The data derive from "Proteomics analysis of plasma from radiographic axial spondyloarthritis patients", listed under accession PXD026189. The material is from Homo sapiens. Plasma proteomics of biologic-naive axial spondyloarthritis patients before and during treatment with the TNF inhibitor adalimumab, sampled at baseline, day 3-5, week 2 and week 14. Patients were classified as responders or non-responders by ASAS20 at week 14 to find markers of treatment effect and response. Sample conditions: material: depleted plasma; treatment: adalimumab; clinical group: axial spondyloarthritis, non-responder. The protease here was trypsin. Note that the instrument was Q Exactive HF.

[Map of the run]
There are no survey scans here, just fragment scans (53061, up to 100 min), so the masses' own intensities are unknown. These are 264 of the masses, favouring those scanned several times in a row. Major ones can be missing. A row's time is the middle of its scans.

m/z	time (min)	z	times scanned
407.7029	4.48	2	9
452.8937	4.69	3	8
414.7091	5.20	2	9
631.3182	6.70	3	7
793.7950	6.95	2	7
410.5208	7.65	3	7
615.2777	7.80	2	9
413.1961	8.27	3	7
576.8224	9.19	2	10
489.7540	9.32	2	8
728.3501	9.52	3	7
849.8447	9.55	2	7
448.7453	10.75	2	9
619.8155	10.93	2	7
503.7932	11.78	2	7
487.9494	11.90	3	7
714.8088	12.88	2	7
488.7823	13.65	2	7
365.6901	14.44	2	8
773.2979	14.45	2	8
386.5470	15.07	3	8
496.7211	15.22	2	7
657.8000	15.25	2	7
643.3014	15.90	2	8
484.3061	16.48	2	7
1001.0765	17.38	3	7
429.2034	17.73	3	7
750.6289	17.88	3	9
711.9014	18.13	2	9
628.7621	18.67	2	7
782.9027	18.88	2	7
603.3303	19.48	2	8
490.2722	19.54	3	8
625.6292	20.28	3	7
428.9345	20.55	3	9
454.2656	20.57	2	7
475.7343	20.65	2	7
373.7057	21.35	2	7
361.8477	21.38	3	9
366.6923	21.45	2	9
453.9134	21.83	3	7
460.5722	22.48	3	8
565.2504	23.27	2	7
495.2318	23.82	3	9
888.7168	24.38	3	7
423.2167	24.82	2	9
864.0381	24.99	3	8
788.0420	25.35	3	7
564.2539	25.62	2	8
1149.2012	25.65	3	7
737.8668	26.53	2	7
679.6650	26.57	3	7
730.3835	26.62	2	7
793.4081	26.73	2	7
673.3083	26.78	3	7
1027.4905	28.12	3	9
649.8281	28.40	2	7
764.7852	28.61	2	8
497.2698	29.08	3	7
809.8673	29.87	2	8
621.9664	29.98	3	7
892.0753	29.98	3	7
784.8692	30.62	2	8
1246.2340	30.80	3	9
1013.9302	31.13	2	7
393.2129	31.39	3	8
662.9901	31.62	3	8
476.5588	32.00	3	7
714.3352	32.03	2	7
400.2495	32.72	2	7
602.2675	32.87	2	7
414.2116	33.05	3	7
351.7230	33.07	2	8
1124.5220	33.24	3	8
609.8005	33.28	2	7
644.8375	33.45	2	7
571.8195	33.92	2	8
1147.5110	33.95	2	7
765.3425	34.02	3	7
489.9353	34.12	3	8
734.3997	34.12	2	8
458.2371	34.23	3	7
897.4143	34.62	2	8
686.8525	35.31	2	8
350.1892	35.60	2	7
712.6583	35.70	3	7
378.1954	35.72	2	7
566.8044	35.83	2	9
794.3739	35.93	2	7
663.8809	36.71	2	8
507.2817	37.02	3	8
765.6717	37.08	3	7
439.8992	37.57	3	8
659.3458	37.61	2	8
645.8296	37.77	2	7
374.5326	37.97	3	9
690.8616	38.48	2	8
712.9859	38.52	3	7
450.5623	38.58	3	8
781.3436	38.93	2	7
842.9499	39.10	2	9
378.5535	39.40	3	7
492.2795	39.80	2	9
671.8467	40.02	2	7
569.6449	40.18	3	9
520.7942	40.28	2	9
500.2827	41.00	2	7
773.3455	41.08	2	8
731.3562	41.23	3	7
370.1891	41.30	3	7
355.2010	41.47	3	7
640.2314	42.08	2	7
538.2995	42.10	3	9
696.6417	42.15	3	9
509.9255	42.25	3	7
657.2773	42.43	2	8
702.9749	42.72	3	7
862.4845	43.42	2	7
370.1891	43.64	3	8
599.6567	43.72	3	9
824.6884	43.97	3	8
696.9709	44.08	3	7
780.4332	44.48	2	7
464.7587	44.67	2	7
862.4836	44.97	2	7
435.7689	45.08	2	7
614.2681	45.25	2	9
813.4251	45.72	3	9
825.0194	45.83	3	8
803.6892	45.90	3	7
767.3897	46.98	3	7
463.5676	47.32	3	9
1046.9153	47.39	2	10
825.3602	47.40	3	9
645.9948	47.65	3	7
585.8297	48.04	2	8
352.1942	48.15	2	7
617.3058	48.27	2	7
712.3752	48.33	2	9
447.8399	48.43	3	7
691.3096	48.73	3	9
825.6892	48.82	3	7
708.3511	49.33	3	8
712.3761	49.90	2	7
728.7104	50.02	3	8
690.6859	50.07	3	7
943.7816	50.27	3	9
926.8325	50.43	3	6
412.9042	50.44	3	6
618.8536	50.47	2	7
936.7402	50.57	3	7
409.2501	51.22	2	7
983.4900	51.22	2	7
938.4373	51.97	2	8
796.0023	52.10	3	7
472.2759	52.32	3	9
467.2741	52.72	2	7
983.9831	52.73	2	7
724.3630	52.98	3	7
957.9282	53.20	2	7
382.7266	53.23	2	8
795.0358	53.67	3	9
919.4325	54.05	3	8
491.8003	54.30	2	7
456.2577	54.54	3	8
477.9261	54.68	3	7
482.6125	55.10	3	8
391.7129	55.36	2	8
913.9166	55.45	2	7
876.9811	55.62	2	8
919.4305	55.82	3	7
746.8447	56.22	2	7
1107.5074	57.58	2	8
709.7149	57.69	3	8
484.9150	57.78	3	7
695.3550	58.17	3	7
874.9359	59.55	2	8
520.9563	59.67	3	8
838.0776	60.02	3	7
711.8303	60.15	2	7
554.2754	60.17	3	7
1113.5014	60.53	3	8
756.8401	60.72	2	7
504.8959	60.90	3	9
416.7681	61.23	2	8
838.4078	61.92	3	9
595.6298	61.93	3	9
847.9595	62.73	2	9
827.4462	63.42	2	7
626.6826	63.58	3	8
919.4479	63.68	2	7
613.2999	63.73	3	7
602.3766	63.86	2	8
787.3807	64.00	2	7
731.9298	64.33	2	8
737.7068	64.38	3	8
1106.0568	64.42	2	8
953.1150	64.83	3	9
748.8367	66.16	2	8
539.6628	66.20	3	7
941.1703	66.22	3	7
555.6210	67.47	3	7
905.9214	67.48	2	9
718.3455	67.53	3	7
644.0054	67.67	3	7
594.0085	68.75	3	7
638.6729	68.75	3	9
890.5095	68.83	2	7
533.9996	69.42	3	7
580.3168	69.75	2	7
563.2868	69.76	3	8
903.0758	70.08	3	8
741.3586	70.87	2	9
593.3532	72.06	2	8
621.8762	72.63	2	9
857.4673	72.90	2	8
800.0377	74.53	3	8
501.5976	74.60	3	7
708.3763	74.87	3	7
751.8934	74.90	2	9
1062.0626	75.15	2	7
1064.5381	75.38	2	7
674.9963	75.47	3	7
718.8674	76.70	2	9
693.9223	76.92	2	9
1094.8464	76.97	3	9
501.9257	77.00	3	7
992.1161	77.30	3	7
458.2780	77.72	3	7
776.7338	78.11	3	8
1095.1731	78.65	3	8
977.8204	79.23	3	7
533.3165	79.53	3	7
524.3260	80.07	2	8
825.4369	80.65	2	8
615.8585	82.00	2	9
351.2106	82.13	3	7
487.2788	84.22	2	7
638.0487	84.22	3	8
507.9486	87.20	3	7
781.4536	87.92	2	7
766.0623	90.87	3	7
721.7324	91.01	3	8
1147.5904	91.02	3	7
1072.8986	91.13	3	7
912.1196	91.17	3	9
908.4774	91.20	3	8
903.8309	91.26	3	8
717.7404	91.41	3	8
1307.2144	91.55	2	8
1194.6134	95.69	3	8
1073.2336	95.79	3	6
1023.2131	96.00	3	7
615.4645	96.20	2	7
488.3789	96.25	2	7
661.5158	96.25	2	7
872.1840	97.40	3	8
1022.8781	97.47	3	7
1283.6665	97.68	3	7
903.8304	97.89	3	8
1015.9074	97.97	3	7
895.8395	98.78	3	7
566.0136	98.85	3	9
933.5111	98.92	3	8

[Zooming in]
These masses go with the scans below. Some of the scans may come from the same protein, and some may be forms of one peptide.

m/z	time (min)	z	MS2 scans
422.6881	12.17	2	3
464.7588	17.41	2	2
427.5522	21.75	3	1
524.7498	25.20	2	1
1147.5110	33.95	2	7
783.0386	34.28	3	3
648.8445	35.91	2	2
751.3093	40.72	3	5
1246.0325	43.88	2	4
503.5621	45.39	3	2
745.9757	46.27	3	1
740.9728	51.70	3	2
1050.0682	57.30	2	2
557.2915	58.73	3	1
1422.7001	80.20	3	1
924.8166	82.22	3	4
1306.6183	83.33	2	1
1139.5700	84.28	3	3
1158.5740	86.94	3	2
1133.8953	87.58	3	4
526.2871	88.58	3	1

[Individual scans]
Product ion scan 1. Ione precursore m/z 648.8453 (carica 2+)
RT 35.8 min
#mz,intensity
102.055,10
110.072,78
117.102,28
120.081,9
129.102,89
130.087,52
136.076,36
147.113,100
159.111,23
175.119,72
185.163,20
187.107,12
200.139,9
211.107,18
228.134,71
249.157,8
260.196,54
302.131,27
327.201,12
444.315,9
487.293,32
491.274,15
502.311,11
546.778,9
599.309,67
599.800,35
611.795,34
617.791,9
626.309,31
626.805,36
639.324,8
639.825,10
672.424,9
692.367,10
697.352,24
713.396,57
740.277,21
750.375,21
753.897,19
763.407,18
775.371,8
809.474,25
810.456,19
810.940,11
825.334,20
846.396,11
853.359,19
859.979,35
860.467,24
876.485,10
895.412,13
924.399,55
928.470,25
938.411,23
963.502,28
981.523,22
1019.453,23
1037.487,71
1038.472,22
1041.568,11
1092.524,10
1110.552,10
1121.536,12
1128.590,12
Explained peaks: imm(E) 102.06, imm(H) 110.07, y1-H2O 129.10, y1-NH3 130.09, y1 147.11, a2 159.11, b2 187.11, y2 260.20, y4 444.32, y9^2 491.27, y10-H2O^2 546.78, y11^2 599.31, prec-H2O^2 639.83, y6 672.42, b7 740.28, y7 809.47, b8 853.36, b9 924.40, y9-H2O 963.50, y9 981.52, b10-H2O 1019.45, b10 1037.49, y10 1110.55
Likeliest peptide: VSEGN[+0.9840]HDIALIK
Confidence: good
From: Plasma kallikrein (KLKB1, P03952)

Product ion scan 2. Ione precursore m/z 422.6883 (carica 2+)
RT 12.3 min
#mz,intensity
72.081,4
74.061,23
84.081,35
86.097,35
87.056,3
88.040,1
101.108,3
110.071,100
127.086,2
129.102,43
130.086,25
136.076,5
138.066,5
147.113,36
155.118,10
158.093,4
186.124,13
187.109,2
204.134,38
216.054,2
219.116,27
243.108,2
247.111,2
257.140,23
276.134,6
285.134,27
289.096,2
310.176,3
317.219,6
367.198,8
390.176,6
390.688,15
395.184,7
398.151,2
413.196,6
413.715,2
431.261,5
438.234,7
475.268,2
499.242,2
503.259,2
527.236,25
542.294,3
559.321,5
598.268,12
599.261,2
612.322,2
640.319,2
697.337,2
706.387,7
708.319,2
Explained peaks: imm(V) 72.08, imm(K-NH3) 84.08, imm(K) 101.11, y1-H2O 129.10, y1-NH3 130.09, imm(Y) 136.08, y1 147.11, a2 219.12, b2 247.11, int. C[+57.0215]AG 289.10, y2 310.18, y3 367.20, prec-CH4SO^2 390.69, y4 438.23, y5 598.27, y6 697.34
Likeliest peptide: M[+15.9949]VC[+57.0215]AGYK
Confidence: firm
From: Plasma kallikrein (KLKB1, P03952)
Likely interfering peptide: HFQNLGK (2+, m/z 422.23): y2 204.13, b2 285.13, y3 317.22, b3 413.20, y4 431.26, b4 527.24, y5 559.32, b5 640.32, y6 706.39

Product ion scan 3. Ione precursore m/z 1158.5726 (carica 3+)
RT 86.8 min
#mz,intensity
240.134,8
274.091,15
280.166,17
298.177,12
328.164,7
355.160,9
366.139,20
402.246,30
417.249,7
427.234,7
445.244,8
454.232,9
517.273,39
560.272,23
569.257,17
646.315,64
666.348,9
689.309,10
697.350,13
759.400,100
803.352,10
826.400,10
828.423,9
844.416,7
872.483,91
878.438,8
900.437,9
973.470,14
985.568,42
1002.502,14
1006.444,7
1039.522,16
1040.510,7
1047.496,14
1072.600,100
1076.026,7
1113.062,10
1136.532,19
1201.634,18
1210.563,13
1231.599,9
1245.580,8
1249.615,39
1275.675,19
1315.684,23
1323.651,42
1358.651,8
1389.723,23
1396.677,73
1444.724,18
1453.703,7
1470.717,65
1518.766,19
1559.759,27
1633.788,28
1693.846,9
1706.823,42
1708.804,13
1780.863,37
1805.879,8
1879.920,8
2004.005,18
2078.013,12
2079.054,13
Explained peaks: b2-NH3 240.13, int. PTV-H2O 280.17, int. PTV 298.18, b3-NH3 355.16, y3 402.25, int. FPTV 445.24, b4-NH3 454.23, y4 517.27, int. PTVFD 560.27, b5-NH3 569.26, y5 646.32, int. PTVFDE 689.31, b6-NH3 697.35, y6 759.40, b13-NH3^2 826.40, y7 872.48, b7 900.44, y8 985.57, y17^2 1002.50, b8 1047.50, y9 1072.60, y18^2 1076.03, y10 1201.63, b9 1210.56, y11 1315.68, b10 1323.65, y12 1444.72, b11-NH3 1453.70, b11 1470.72, y13 1559.76, y14 1706.82, y15 1805.88, y17 2004.01
Likeliest peptide: QKDVDKE[+57.0215]FYLFPTVFDENESLLLEDNIR
Confidence: speculative
Lower-ranked matches: QKDVDK[+57.0215]EFYLFPTVFDENESLLLEDNIR - speculative
Too few site-determining ions to place the modification firmly.
From: Ceruloplasmin (CP, P00450), if the peptide is right

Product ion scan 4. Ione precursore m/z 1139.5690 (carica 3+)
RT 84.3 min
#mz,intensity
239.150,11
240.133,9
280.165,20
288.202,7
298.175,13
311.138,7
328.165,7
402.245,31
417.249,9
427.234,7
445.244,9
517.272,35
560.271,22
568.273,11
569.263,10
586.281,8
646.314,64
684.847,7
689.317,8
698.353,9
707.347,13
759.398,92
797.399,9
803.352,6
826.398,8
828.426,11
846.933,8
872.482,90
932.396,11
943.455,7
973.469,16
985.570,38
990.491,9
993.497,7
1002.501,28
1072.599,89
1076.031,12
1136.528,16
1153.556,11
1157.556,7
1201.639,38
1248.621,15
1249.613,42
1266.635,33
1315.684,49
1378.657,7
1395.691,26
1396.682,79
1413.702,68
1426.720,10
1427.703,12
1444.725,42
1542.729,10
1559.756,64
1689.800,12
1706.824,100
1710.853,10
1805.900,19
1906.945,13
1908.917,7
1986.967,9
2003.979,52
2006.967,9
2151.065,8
Explained peaks: b2-H2O 239.15, b2-NH3 240.13, int. PTV-H2O 280.17, y2 288.20, int. PTV 298.18, int. FY 311.14, y3 402.25, int. FPTV 445.24, y4 517.27, int. PTVFD 560.27, b5-H2O 568.27, b5 586.28, y5 646.31, int. PTVFDE 689.32, b11-H2O^2 698.35, y6 759.40, b13-H2O^2 797.40, b7-NH3 826.40, b14-H2O^2 846.93, y7 872.48, b8-NH3 973.47, y8 985.57, b8 990.49, y17-H2O^2 993.50, y17^2 1002.50, y9 1072.60, y18^2 1076.03, b9-NH3 1136.53, b9 1153.56, y10 1201.64, b10-H2O 1248.62, b10-NH3 1249.61, b10 1266.64, y11 1315.68, b11-H2O 1395.69, b11-NH3 1396.68, b11 1413.70, y12-H2O 1426.72, y12-NH3 1427.70, y12 1444.73, y13-NH3 1542.73, y13 1559.76, y14-NH3 1689.80, y14 1706.82, y15 1805.90, y16 1906.95, y17-NH3 1986.97, y17 2003.98, y18 2151.07
Likeliest peptide: QKDVDKEFYLFPTVFDENESLLLEDNIR
Confidence: firm
From: Ceruloplasmin (CP, P00450)

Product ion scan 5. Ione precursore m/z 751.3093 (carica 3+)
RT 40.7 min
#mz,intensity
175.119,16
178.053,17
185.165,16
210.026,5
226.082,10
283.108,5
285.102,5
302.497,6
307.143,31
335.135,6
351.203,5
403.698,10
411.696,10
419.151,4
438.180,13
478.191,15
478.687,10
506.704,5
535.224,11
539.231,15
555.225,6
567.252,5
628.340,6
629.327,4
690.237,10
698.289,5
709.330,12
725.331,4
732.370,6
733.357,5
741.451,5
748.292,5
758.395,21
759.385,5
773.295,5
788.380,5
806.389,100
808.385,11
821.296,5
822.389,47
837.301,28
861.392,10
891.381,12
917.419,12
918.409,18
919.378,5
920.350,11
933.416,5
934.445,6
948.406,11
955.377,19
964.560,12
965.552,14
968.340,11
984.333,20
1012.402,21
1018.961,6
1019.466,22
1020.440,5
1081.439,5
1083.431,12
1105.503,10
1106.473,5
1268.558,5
Explained peaks: y2 307.14, int. YGN 335.14, y7^2 403.70, b7^2 419.15, y3 438.18, y4 539.23, b6 690.24, y6 709.33, y7-H2O 788.38, y7 806.39, b7 837.30, y8-NH3 917.42, y8 934.45, b8 984.33, y10 1105.50, y11 1268.56
Likeliest peptide: M[+31.9898]HSMNGFM[+15.9949]YGNQPGLTMC[+57.0215]K
Confidence: tentative
Lower-ranked matches: MHSM[+31.9898]NGFM[+15.9949]YGNQPGLTMC[+57.0215]K - tentative
Too few site-determining ions to place the modification firmly.
From: Ceruloplasmin (CP, P00450)

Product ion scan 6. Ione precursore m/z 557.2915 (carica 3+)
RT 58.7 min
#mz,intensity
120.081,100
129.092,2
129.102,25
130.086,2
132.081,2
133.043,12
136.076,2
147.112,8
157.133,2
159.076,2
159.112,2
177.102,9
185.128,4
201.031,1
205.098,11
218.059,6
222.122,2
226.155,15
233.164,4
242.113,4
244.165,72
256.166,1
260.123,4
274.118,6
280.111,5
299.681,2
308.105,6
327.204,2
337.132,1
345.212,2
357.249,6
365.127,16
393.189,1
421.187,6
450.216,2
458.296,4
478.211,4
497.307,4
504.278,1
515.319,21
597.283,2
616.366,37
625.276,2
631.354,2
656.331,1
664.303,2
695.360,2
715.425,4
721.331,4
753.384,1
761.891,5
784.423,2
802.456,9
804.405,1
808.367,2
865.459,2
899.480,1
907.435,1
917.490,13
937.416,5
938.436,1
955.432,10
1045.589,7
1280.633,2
Explained peaks: imm(F) 120.08, y1-H2O 129.10, y1-NH3 130.09, imm(C(cam)) 133.04, y1 147.11, int. TG 159.08, a2 177.10, b2 205.10, int. GC[+57.0215] 218.06, y2-H2O 226.16, int. TGT-H2O 242.11, y2 244.17, int. TGT 260.12, int. C[+57.0215]F-CO 280.11, y6-H2O^2 299.68, int. C[+57.0215]F 308.11, a3 337.13, y3 357.25, b3 365.13, int. C[+57.0215]FL 421.19, y4 458.30, int. GC[+57.0215]FL 478.21, y5-H2O 497.31, int. FLKD 504.28, y5 515.32, a5 597.28, y6 616.37, b5 625.28, y7 715.43, b6 753.38, y14^2 761.89, y8 802.46, y9-H2O 899.48, y9 917.49, b8-H2O 937.42, b8 955.43, y10 1045.59
Likeliest peptide: FGC[+57.0215]FLKDSVTGTLPK
Confidence: firm
From: Plasma kallikrein (KLKB1, P03952)

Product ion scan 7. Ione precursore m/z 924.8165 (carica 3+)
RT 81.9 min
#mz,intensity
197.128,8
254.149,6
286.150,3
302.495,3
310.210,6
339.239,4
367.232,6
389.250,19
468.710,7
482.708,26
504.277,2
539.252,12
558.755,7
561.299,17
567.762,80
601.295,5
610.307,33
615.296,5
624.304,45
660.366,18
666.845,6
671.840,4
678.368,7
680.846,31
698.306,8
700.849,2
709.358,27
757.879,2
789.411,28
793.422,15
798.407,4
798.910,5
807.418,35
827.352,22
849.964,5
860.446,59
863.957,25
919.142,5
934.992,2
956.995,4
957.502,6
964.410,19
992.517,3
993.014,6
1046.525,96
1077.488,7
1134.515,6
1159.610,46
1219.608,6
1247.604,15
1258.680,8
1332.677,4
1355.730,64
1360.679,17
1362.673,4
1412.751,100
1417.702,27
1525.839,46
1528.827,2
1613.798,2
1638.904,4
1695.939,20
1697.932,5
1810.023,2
Explained peaks: int. PV 197.13, int. GPV 254.15, b2 286.15, int. PVI 310.21, int. LGPV 367.23, y3 389.25, b8^2 482.71, y4 504.28, b9^2 539.25, b10-H2O^2 558.76, y5 561.30, b10^2 567.76, b11-H2O^2 615.30, b11^2 624.30, y6 660.37, b12-H2O^2 671.84, y12^2 678.37, b12^2 680.85, b6 698.31, b13-NH3^2 700.85, b13^2 709.36, b14^2 757.88, y7 789.41, b15-H2O^2 798.41, b15-NH3^2 798.91, b15^2 807.42, b7 827.35, y8 860.45, b16^2 863.96, prec-NH3^3 919.14, b17^2 957.00, b17^2 isotope 957.50, b8 964.41, b18^2 992.52, b18^2 isotope 993.01, y9 1046.53, b9 1077.49, b10 1134.52, y10 1159.61, a11 1219.61, b11 1247.60, y11 1258.68, y12 1355.73, b12 1360.68, y13 1412.75, b13 1417.70, y14 1525.84, y15 1638.90, y16 1695.94
Likeliest peptide: ERGPEEEHLGILGPVIWAEVGDTIR
Confidence: firm
From: Ceruloplasmin (CP, P00450)

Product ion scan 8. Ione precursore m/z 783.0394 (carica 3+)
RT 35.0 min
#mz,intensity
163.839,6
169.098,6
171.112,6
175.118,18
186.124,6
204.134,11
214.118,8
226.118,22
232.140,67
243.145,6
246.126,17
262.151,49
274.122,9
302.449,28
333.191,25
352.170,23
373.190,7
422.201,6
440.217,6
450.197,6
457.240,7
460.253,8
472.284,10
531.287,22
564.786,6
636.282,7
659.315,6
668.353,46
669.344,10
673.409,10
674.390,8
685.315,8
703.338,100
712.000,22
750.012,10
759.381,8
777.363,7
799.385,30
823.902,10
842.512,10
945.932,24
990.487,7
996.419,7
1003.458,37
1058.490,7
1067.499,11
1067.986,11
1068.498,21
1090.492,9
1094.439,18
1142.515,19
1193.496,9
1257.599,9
Explained peaks: y1 175.12, a2 186.12, b2 214.12, y2 232.14, b4-NH3 440.22, b4 457.24, y4 460.25, y5 531.29, y10^2 564.79, y6 668.35, y18^3 712.00, y19^3 750.01, y13^2 759.38, prec-NH3^3 777.36, y7 799.39, y14^2 823.90, y16^2 945.93, y17^2 1003.46, b18^2 1058.49, y18^2 1067.50, b9 1090.49, y11 1257.60
Likeliest peptide: VNKDDEEFIESNKMHAIN[+0.9840]GR
Confidence: firm
From: Ceruloplasmin (CP, P00450)

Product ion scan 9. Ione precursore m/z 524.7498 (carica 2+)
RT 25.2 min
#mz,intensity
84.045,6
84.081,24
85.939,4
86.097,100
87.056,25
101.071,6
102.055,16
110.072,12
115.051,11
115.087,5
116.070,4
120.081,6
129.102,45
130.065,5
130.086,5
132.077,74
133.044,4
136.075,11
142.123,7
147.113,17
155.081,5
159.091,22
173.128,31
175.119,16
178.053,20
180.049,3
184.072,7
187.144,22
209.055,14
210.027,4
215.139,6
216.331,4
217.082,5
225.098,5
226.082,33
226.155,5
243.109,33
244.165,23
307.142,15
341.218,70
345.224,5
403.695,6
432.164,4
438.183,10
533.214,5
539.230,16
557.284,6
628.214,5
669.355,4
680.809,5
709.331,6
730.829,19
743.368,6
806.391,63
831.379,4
Explained peaks: imm(Q-NH3) 84.05, imm(K-NH3) 84.08, imm(L/I) 86.10, a1 87.06, imm(Q) 101.07, y1-H2O 129.10, y1-NH3 130.09, imm(C(cam)) 133.04, y1 147.11, b2-H2O 225.10, b2-NH3 226.08, b2 243.11, y2 307.14, y7^2 403.70, y3 438.18, y4 539.23, y6 709.33, y7 806.39
Likeliest peptide: NQPGLTMC[+57.0215]K
Confidence: firm
From: Ceruloplasmin (CP, P00450)

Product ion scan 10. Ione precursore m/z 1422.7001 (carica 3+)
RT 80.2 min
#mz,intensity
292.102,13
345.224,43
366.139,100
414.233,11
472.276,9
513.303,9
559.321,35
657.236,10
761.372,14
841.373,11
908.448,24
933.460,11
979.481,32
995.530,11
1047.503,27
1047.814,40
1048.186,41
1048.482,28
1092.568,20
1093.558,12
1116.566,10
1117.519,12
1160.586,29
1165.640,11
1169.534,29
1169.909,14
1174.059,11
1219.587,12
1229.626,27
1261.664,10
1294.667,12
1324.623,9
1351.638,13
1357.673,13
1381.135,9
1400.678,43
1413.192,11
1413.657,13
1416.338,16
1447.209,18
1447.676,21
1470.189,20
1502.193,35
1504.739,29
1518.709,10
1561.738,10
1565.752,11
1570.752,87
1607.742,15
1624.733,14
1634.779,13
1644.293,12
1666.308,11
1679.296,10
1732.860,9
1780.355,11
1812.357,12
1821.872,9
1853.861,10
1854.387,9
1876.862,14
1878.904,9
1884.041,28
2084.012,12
Explained peaks: y3 345.22, b4 414.23, b5 513.30, y5 559.32, y7 761.37, y8 908.45, b9 933.46, y9 979.48, y10 1092.57, b11-NH3 1116.57, y19^2 1117.52, y20^2 1174.06, y11 1229.63, b12 1261.66, b24^2 1324.62, y36^3 1351.64, y12 1357.67, b25^2 1381.14, prec-H2O^3 1416.34, y13 1504.74, b27^2 1518.71, b29-H2O^2 1634.78, b30^2 1679.30, y15 1732.86, y32-CH4SO^2 1780.36, y32^2 1812.36, b33^2 1853.86, y33^2 1876.86
Likeliest peptide: VLSNVESGFSLKPC[+57.0215]ALSEIGC[+57.0215]HM[+15.9949]N[+0.9840]IFQHLAFSDVDVAR at M+1
Confidence: good
From: Plasma kallikrein (KLKB1, P03952)

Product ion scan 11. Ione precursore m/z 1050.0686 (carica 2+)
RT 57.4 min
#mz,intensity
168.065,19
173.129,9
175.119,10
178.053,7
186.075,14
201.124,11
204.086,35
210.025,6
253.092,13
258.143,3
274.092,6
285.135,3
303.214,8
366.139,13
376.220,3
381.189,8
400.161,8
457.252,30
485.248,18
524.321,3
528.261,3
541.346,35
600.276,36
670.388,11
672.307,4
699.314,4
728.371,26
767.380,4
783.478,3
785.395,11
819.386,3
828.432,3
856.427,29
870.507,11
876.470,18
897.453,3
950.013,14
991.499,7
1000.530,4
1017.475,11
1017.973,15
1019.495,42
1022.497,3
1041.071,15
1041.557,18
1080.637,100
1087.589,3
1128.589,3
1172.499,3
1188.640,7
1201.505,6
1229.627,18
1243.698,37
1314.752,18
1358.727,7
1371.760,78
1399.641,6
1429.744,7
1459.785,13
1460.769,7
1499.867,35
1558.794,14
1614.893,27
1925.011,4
Explained peaks: a2 173.13, y1 175.12, b2 201.12, int. HN[+0.9840] 253.09, int. FH 285.14, int. HN[+0.9840]K 381.19, int. FHN[+0.9840] 400.16, a4 457.25, b4 485.25, y5-NH3 524.32, int. FHN[+0.9840]K 528.26, y5 541.35, b5 600.28, y6 670.39, b6 728.37, b7-H2O 767.38, y7 783.48, b7 785.40, b15^2 828.43, b8 856.43, y8 870.51, y16^2 876.47, y17^2 950.01, a9 991.50, y18^2 1000.53, b9 1019.50, prec-H2O^2 1041.07, prec-NH3^2 1041.56, y10 1080.64, b11 1229.63, y11 1243.70, y12 1314.75, y13 1371.76, b13 1429.74, y14 1499.87, b14 1558.79, y15 1614.89, b18 1925.01
Likeliest peptide: VTFHN[+0.9840]KGAYPLSIEPIGVR
Confidence: firm
From: Ceruloplasmin (CP, P00450)

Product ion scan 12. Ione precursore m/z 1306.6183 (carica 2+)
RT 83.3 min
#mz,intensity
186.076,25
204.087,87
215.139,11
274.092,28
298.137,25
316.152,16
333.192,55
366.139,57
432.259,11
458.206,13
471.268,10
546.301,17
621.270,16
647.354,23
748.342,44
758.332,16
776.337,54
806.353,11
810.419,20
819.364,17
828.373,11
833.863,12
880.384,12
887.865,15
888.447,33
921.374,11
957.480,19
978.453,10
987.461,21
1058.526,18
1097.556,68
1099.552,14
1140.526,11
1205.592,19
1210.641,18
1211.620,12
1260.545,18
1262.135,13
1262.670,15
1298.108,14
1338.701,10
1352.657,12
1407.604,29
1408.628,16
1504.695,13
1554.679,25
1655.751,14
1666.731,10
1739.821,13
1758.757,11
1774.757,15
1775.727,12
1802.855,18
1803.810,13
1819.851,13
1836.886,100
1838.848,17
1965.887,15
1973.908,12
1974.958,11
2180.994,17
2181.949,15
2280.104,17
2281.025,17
Explained peaks: b2 215.14, y2 333.19, y3 432.26, b4-H2O 458.21, y4 546.30, b5-H2O 621.27, y5 647.35, a6 748.34, b6-H2O 758.33, b6 776.34, y6 810.42, b13-H2O^2 819.36, b13^2 828.37, y7 957.48, y15-H2O^2 978.45, y15^2 987.46, y8 1058.53, b18^2 1140.53, y9 1205.59, b10 1260.55, prec-NH3^2 1298.11, y10 1352.66, b11 1407.60, b12 1554.68, b13 1655.75, y13 1739.82, y14-NH3 1819.85, y14 1836.89, b15 1965.89, y15 1973.91, b17 2180.99
Likeliest peptide: TIC[+57.0215]TYHPNC[+57.0215]LFFTFYTNVWK
Confidence: good
From: Plasma kallikrein (KLKB1, P03952)

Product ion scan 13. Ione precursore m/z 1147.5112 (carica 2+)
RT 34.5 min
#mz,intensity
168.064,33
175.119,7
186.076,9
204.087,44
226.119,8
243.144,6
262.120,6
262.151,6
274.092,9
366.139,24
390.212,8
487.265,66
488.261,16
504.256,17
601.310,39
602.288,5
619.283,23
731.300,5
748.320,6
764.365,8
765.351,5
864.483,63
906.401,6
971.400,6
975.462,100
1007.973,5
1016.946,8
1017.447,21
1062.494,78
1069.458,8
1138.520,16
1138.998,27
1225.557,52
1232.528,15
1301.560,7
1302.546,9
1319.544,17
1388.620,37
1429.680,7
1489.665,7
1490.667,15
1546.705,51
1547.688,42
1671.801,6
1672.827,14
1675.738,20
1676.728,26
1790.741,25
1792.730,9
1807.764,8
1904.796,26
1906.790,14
Explained peaks: y1 175.12, int. PQ 226.12, int. NK 243.14, b2 262.12, y2 262.15, b3 390.21, y4 487.27, b4 504.26, y5 601.31, b5 619.28, b6-NH3 731.30, b6 748.32, y6 764.37, y13-NH3^2 765.35, b8 906.40, y8 975.46, b17^2 1016.95, y9 1062.49, b9 1069.46, prec-H2O^2 1138.52, prec-NH3^2 1139.00, y10 1225.56, b10 1232.53, b11-H2O 1301.56, b11-NH3 1302.55, b11 1319.54, y11 1388.62, y12 1489.67, y13 1546.71, y14 1675.74, y14 isotope 1676.73, y15 1790.74, b15 1807.76, b16 1904.80
Likeliest peptide: FNKNN[+0.9840]EGTYYSPNYNPQSR
Confidence: firm
From: Ceruloplasmin (CP, P00450)

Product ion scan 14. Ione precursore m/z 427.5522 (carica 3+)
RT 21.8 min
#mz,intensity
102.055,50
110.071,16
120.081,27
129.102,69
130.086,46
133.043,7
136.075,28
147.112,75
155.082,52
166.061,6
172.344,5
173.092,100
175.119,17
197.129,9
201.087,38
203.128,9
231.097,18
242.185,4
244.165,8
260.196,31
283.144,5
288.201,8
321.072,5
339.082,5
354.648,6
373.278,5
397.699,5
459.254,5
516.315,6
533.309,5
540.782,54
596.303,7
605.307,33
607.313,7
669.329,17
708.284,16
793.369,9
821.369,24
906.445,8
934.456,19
Explained peaks: imm(E) 102.06, y1-H2O 129.10, y1-NH3 130.09, imm(C(cam)) 133.04, imm(Y) 136.08, y1 147.11, a2 173.09, b2 201.09, y2-H2O 242.19, y2 260.20, y3 373.28, y7^2 459.25, y4 533.31, y8^2 540.78, y9-H2O^2 596.30, y9^2 605.31
Likeliest peptide: AEYRNNC[+57.0215]LLK
Confidence: firm
From: Plasma kallikrein (KLKB1, P03952)

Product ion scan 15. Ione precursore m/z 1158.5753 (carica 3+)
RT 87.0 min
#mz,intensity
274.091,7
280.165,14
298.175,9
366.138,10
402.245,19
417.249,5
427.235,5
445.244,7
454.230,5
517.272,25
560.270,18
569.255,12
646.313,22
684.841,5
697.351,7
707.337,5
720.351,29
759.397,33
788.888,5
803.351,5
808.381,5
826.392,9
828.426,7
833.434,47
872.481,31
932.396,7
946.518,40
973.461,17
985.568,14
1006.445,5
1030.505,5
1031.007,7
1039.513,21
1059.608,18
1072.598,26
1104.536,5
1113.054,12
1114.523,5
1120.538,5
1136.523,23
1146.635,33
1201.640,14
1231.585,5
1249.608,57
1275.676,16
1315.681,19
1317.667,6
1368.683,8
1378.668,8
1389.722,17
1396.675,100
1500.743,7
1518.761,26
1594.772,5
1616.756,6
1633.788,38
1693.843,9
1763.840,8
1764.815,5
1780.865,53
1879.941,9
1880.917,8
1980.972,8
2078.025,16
Explained peaks: int. PTV-H2O 280.17, int. PTV 298.18, y3 402.25, int. FPTV 445.24, b4-NH3 454.23, y4 517.27, int. PTVFD 560.27, b5-NH3 569.26, y5 646.31, b6-NH3 697.35, y6 759.40, b7-NH3 826.39, y7 872.48, b8-NH3 973.46, y8 985.57, y17^2 1031.01, y9 1072.60, y18^2 1104.54, b9-NH3 1136.52, y10 1201.64, b10-NH3 1249.61, y11 1315.68, b11-NH3 1396.68, b13-NH3 1594.77, b14-NH3 1693.84, y14 1763.84
Likeliest peptide: QKDVDKEFYLFPTVFDE[+57.0215]NESLLLEDNIR
Confidence: speculative
Lower-ranked matches: QKDVDKEFYLFPTVFD[+57.0215]ENESLLLEDNIR - speculative
Too few site-determining ions to place the modification firmly.
From: Ceruloplasmin (CP, P00450), if the peptide is right

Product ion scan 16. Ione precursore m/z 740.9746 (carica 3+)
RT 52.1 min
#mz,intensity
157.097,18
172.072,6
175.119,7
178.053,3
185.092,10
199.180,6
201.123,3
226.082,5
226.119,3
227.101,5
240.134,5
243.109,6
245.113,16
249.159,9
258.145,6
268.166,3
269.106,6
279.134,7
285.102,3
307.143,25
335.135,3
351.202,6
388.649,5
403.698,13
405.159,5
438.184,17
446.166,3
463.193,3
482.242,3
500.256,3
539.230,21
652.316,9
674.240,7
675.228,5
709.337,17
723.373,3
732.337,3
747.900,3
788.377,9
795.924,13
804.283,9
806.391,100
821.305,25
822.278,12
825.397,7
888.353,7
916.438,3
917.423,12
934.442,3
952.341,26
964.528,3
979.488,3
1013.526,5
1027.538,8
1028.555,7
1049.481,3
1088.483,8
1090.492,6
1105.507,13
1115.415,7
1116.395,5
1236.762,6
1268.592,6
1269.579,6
Explained peaks: int. NG 172.07, int. QP 226.12, int. NQ 243.11, int. PGL 268.17, b2 269.11, y2 307.14, int. YGN 335.14, y7^2 403.70, y3 438.18, int. YGNQ 463.19, int. PGLTM 500.26, y4 539.23, y5 652.32, b6 674.24, y6 709.34, y7-H2O 788.38, b7-NH3 804.28, y7 806.39, b7 821.31, b8-CH4SO 888.35, y8-H2O 916.44, y8-NH3 917.42, y8 934.44, b8 952.34, y10-NH3 1088.48, y10 1105.51, b9 1115.42
Likeliest peptide: MHSM[+15.9949]NGFMYGNQPGLTMC[+57.0215]K at M+1
Confidence: fair
From: Ceruloplasmin (CP, P00450), if the peptide is right

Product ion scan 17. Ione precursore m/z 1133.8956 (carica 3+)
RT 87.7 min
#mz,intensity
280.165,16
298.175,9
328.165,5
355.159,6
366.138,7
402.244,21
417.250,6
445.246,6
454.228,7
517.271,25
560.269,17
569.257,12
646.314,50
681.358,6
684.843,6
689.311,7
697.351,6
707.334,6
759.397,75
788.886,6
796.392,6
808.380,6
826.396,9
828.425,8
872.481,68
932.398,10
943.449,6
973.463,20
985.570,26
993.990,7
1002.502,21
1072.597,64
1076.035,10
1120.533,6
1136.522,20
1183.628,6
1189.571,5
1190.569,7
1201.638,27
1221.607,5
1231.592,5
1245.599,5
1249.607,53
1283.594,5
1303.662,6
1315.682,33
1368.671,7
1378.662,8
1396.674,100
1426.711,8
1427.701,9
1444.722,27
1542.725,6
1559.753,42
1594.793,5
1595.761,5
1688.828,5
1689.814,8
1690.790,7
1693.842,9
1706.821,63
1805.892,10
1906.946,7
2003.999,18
Against scan 4, this peptide measures about 17.02 Da lighter. Recurring here: that scan's y12, y13, y14, y15, y16, y17, y17^2 and y18^2. Shifted by that mass: that scan's b5 to 569.26, b8 to 973.46, b9 to 1136.52, b10 to 1249.61, b11 to 1396.67.
Explained peaks: int. PTV-H2O 280.17, int. PTV 298.18, b3 355.16, y3 402.24, int. FPTV 445.25, b4 454.23, y4 517.27, int. PTVFD 560.27, b5 569.26, y5 646.31, int. PTVFDE 689.31, b6 697.35, y6 759.40, b13-H2O^2 788.89, b7-H2O 808.38, b7 826.40, y7 872.48, b8 973.46, y8 985.57, y17-NH3^2 993.99, y17^2 1002.50, y9 1072.60, y18^2 1076.04, b9 1136.52, y10-H2O 1183.63, y10 1201.64, a10 1221.61, b10-H2O 1231.59, b10 1249.61, y11 1315.68, b23-H2O^2 1368.67, b11-H2O 1378.66, b11 1396.67, y12-H2O 1426.71, y12-NH3 1427.70, y12 1444.72, y13-NH3 1542.73, y13 1559.75, b14 1693.84, y14 1706.82, y15 1805.89, y16 1906.95, y17 2004.00
Likeliest peptide: [-17.0265]-QKDVDKEFYLFPTVFDENESLLLEDNIR
Confidence: firm
From: Ceruloplasmin (CP, P00450)

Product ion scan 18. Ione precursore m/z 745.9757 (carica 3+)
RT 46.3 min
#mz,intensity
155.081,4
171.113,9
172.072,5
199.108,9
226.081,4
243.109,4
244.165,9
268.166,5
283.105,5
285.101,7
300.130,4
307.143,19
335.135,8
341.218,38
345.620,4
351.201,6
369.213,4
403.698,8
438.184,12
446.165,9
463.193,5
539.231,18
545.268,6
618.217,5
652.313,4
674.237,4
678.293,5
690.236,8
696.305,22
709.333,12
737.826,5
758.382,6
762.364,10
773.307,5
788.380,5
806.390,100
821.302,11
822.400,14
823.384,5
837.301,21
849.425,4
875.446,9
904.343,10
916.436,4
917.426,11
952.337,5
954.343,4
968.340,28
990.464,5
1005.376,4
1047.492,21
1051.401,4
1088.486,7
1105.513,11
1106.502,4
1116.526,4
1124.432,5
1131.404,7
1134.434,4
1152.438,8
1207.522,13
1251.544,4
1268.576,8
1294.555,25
Compared with scan 9, this peptide measures about 1187.42 Da heavier. Recurring here: scan 9's y2, y3, y4, y6, y7 and y7^2.
Explained peaks: int. PG 155.08, int. GL 171.11, int. NG 172.07, int. NQ 243.11, int. PGL 268.17, b2 285.10, int. GNQ 300.13, y2 307.14, int. YGN 335.14, b6^2 345.62, int. PGLT 369.21, y7^2 403.70, y3 438.18, int. YGNQ 463.19, y4 539.23, y5 652.31, b6 690.24, y6 709.33, b7-CH4SO 773.31, y7-H2O 788.38, y7 806.39, b7 837.30, b8-CH4SO 904.34, y8-H2O 916.44, y8-NH3 917.43, b8 968.34, y10-NH3 1088.49, y10 1105.51, b10-CH4SO 1124.43, b9 1131.40, y11-NH3 1251.54, y11 1268.58
Likeliest peptide: M[+15.9949]HSM[+15.9949]NGFMYGNQPGLTMC[+57.0215]K
Confidence: good
From: Ceruloplasmin (CP, P00450)
Likely interfering peptide: TPSC[+57.0215]GDIC[+57.0215]NFPPK (2+, m/z 746.83): b2 199.11, y2 244.17, y3 341.22, b6 618.22, y6 762.36, y7 875.45, y8 990.46, b9 1005.38, y9 1047.49, b10 1152.44, y10 1207.52, y11 1294.56

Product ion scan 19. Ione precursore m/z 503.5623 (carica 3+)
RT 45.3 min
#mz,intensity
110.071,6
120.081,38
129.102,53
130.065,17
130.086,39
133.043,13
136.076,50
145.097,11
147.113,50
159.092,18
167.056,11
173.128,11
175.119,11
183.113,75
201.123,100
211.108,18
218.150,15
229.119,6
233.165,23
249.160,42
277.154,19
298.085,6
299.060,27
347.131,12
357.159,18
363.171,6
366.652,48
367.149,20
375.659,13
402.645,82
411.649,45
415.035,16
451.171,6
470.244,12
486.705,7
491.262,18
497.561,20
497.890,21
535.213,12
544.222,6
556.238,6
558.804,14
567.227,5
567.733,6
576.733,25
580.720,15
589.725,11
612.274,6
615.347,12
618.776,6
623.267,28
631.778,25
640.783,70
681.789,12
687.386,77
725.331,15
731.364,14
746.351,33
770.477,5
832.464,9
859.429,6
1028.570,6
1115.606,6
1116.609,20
Explained peaks: y1-H2O 129.10, y1-NH3 130.09, imm(C(cam)) 133.04, y1 147.11, a2 201.12, b2-H2O 211.11, y2 218.15, b2 229.12, int. PVC[+57.0215] 357.16, int. PVC[+57.0215]L 470.24, y4 491.26, prec-H2O^3 497.56, prec-NH3^3 497.89, y11^2 612.27, y12-H2O^2 631.78, y12^2 640.78, y6 687.39
Likeliest peptide: EVGPTNADPVC[+57.0215]LAK and a calcium ion in place of two protons (+37.947 Da), position not fixed by the fragments
Confidence: tentative
From: Ceruloplasmin (CP, P00450), if the peptide is right

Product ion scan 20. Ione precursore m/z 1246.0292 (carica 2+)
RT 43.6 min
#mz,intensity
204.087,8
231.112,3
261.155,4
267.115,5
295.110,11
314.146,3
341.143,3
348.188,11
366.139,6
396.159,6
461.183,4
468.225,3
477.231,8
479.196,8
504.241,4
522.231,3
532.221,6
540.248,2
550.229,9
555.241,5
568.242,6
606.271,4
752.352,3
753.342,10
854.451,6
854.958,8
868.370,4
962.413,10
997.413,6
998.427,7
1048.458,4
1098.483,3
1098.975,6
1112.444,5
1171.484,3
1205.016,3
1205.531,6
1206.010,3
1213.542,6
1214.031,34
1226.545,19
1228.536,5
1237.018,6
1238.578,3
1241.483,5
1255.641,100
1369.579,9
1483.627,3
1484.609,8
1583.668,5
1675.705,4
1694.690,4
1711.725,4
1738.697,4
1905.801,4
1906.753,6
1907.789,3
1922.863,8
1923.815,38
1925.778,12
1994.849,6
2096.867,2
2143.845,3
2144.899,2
Explained peaks: b2-CH4SO 231.11, y2 261.16, a2 267.12, b2 295.11, int. PDQ 341.14, y3 348.19, b3 396.16, y4 477.23, b4-H2O 479.20, a5 540.25, b5-H2O 550.23, int. PDQVD 555.24, b5 568.24, y5 606.27, y6 753.34, y7 868.37, y16^2 962.41, y8 997.41, y18^2 1048.46, y19^2 1098.98, y9 1112.44, prec-CH4SO^2 1214.03, prec-H2O^2 1237.02, y10 1241.48, y11 1369.58, y12 1484.61, y13 1583.67, y14-NH3 1694.69, y14 1711.73, b15 1738.70, y16-H2O 1905.80, y16-NH3 1906.75, y16 1923.82, y17 1994.85, b18 2143.85
Likeliest peptide: M[+15.9949]FTTAPDQVDKEDEDFQ[+0.9840]ESNK
Confidence: firm
From: Ceruloplasmin (CP, P00450)

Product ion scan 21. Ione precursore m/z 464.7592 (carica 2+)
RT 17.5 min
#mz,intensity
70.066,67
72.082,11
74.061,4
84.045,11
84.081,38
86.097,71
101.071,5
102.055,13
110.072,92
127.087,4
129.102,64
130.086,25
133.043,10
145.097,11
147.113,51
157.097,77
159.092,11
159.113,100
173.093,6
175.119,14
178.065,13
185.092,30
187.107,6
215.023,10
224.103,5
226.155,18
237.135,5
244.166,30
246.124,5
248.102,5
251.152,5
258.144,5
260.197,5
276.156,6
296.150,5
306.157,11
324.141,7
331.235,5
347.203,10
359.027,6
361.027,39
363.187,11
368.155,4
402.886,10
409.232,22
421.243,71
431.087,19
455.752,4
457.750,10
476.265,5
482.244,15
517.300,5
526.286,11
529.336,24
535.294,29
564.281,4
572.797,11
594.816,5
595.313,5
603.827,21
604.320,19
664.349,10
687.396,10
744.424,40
Explained peaks: imm(P) 70.07, imm(T) 74.06, imm(K-NH3) 84.08, imm(L/I) 86.10, y1-H2O 129.10, y1-NH3 130.09, y1 147.11, a2 157.10, b2 185.09, b3-H2O 224.10, y2 260.20, y3 331.24, y9^2 421.24, prec-H2O^2 455.75, y5 529.34, y8 744.42
Likeliest peptide: SPGGTPTAIK
Confidence: firm
From: Plasma kallikrein (KLKB1, P03952)

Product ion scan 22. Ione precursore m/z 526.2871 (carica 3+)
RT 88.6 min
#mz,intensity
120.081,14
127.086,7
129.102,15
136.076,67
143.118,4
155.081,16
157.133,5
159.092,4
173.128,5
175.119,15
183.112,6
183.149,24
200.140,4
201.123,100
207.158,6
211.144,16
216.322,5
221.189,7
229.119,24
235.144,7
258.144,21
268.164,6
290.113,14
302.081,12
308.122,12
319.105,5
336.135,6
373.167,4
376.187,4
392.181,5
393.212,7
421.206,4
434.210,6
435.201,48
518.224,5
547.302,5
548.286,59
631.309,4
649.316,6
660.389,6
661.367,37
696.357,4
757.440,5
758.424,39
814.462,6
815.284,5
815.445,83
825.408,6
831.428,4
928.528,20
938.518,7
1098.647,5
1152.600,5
Explained peaks: -
Likeliest peptide: none found

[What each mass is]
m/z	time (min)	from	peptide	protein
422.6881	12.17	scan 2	M[+15.9949]VC[+57.0215]AGYK	KLKB1
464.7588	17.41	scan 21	SPGGTPTAIK	KLKB1
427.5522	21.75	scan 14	AEYRNNC[+57.0215]LLK	KLKB1
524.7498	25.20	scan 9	NQPGLTMC[+57.0215]K	CP
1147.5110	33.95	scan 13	FNKNN[+0.9840]EGTYYSPNYNPQSR	CP
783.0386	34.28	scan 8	VNKDDEEFIESNKMHAIN[+0.9840]GR	CP
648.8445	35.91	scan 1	VSEGN[+0.9840]HDIALIK	KLKB1
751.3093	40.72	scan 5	M[+31.9898]HSMNGFM[+15.9949]YGNQPGLTMC[+57.0215]K (site uncertain)	CP
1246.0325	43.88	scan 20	M[+15.9949]FTTAPDQVDKEDEDFQ[+0.9840]ESNK	CP
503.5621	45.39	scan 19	EVGPTNADPVC[+57.0215]LAK with a calcium ion in place of two protons (+37.947 Da) (unlocalised) (only a guess)	CP, if the peptide is right
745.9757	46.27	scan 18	M[+15.9949]HSM[+15.9949]NGFMYGNQPGLTMC[+57.0215]K	CP
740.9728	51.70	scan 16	MHSM[+15.9949]NGFMYGNQPGLTMC[+57.0215]K at M+1 (uncertain)	CP, if the peptide is right
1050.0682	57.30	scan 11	VTFHN[+0.9840]KGAYPLSIEPIGVR	CP
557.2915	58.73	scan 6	FGC[+57.0215]FLKDSVTGTLPK	KLKB1
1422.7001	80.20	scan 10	VLSNVESGFSLKPC[+57.0215]ALSEIGC[+57.0215]HM[+15.9949]N[+0.9840]IFQHLAFSDVDVAR at M+1	KLKB1
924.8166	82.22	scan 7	ERGPEEEHLGILGPVIWAEVGDTIR	CP
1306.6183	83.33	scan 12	TIC[+57.0215]TYHPNC[+57.0215]LFFTFYTNVWK	KLKB1
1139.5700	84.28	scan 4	QKDVDKEFYLFPTVFDENESLLLEDNIR	CP
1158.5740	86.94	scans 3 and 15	QKDVDKE[+57.0215]FYLFPTVFDENESLLLEDNIR (only a guess)	CP, if the peptide is right
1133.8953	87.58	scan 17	[-17.0265]-QKDVDKEFYLFPTVFDENESLLLEDNIR	CP
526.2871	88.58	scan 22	not assigned	-

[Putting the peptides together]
- Scans 1, 2, 6, 10, 12, 14 and 21: 7 peptides of Plasma kallikrein (KLKB1, P03952). These scans cover residues 75-89, 160-169, 171-218, 229-248, 477-488 and 561-567 of its 638 residues.
- Scans 4, 5, 7, 8, 9, 11, 13, 17, 18 and 20: 8 peptides of Ceruloplasmin (CP, P00450). These scans cover residues 438-500, 571-638 and 945-964 of its 1065 residues. Scans 3, 15, 16 and 19 may belong here too.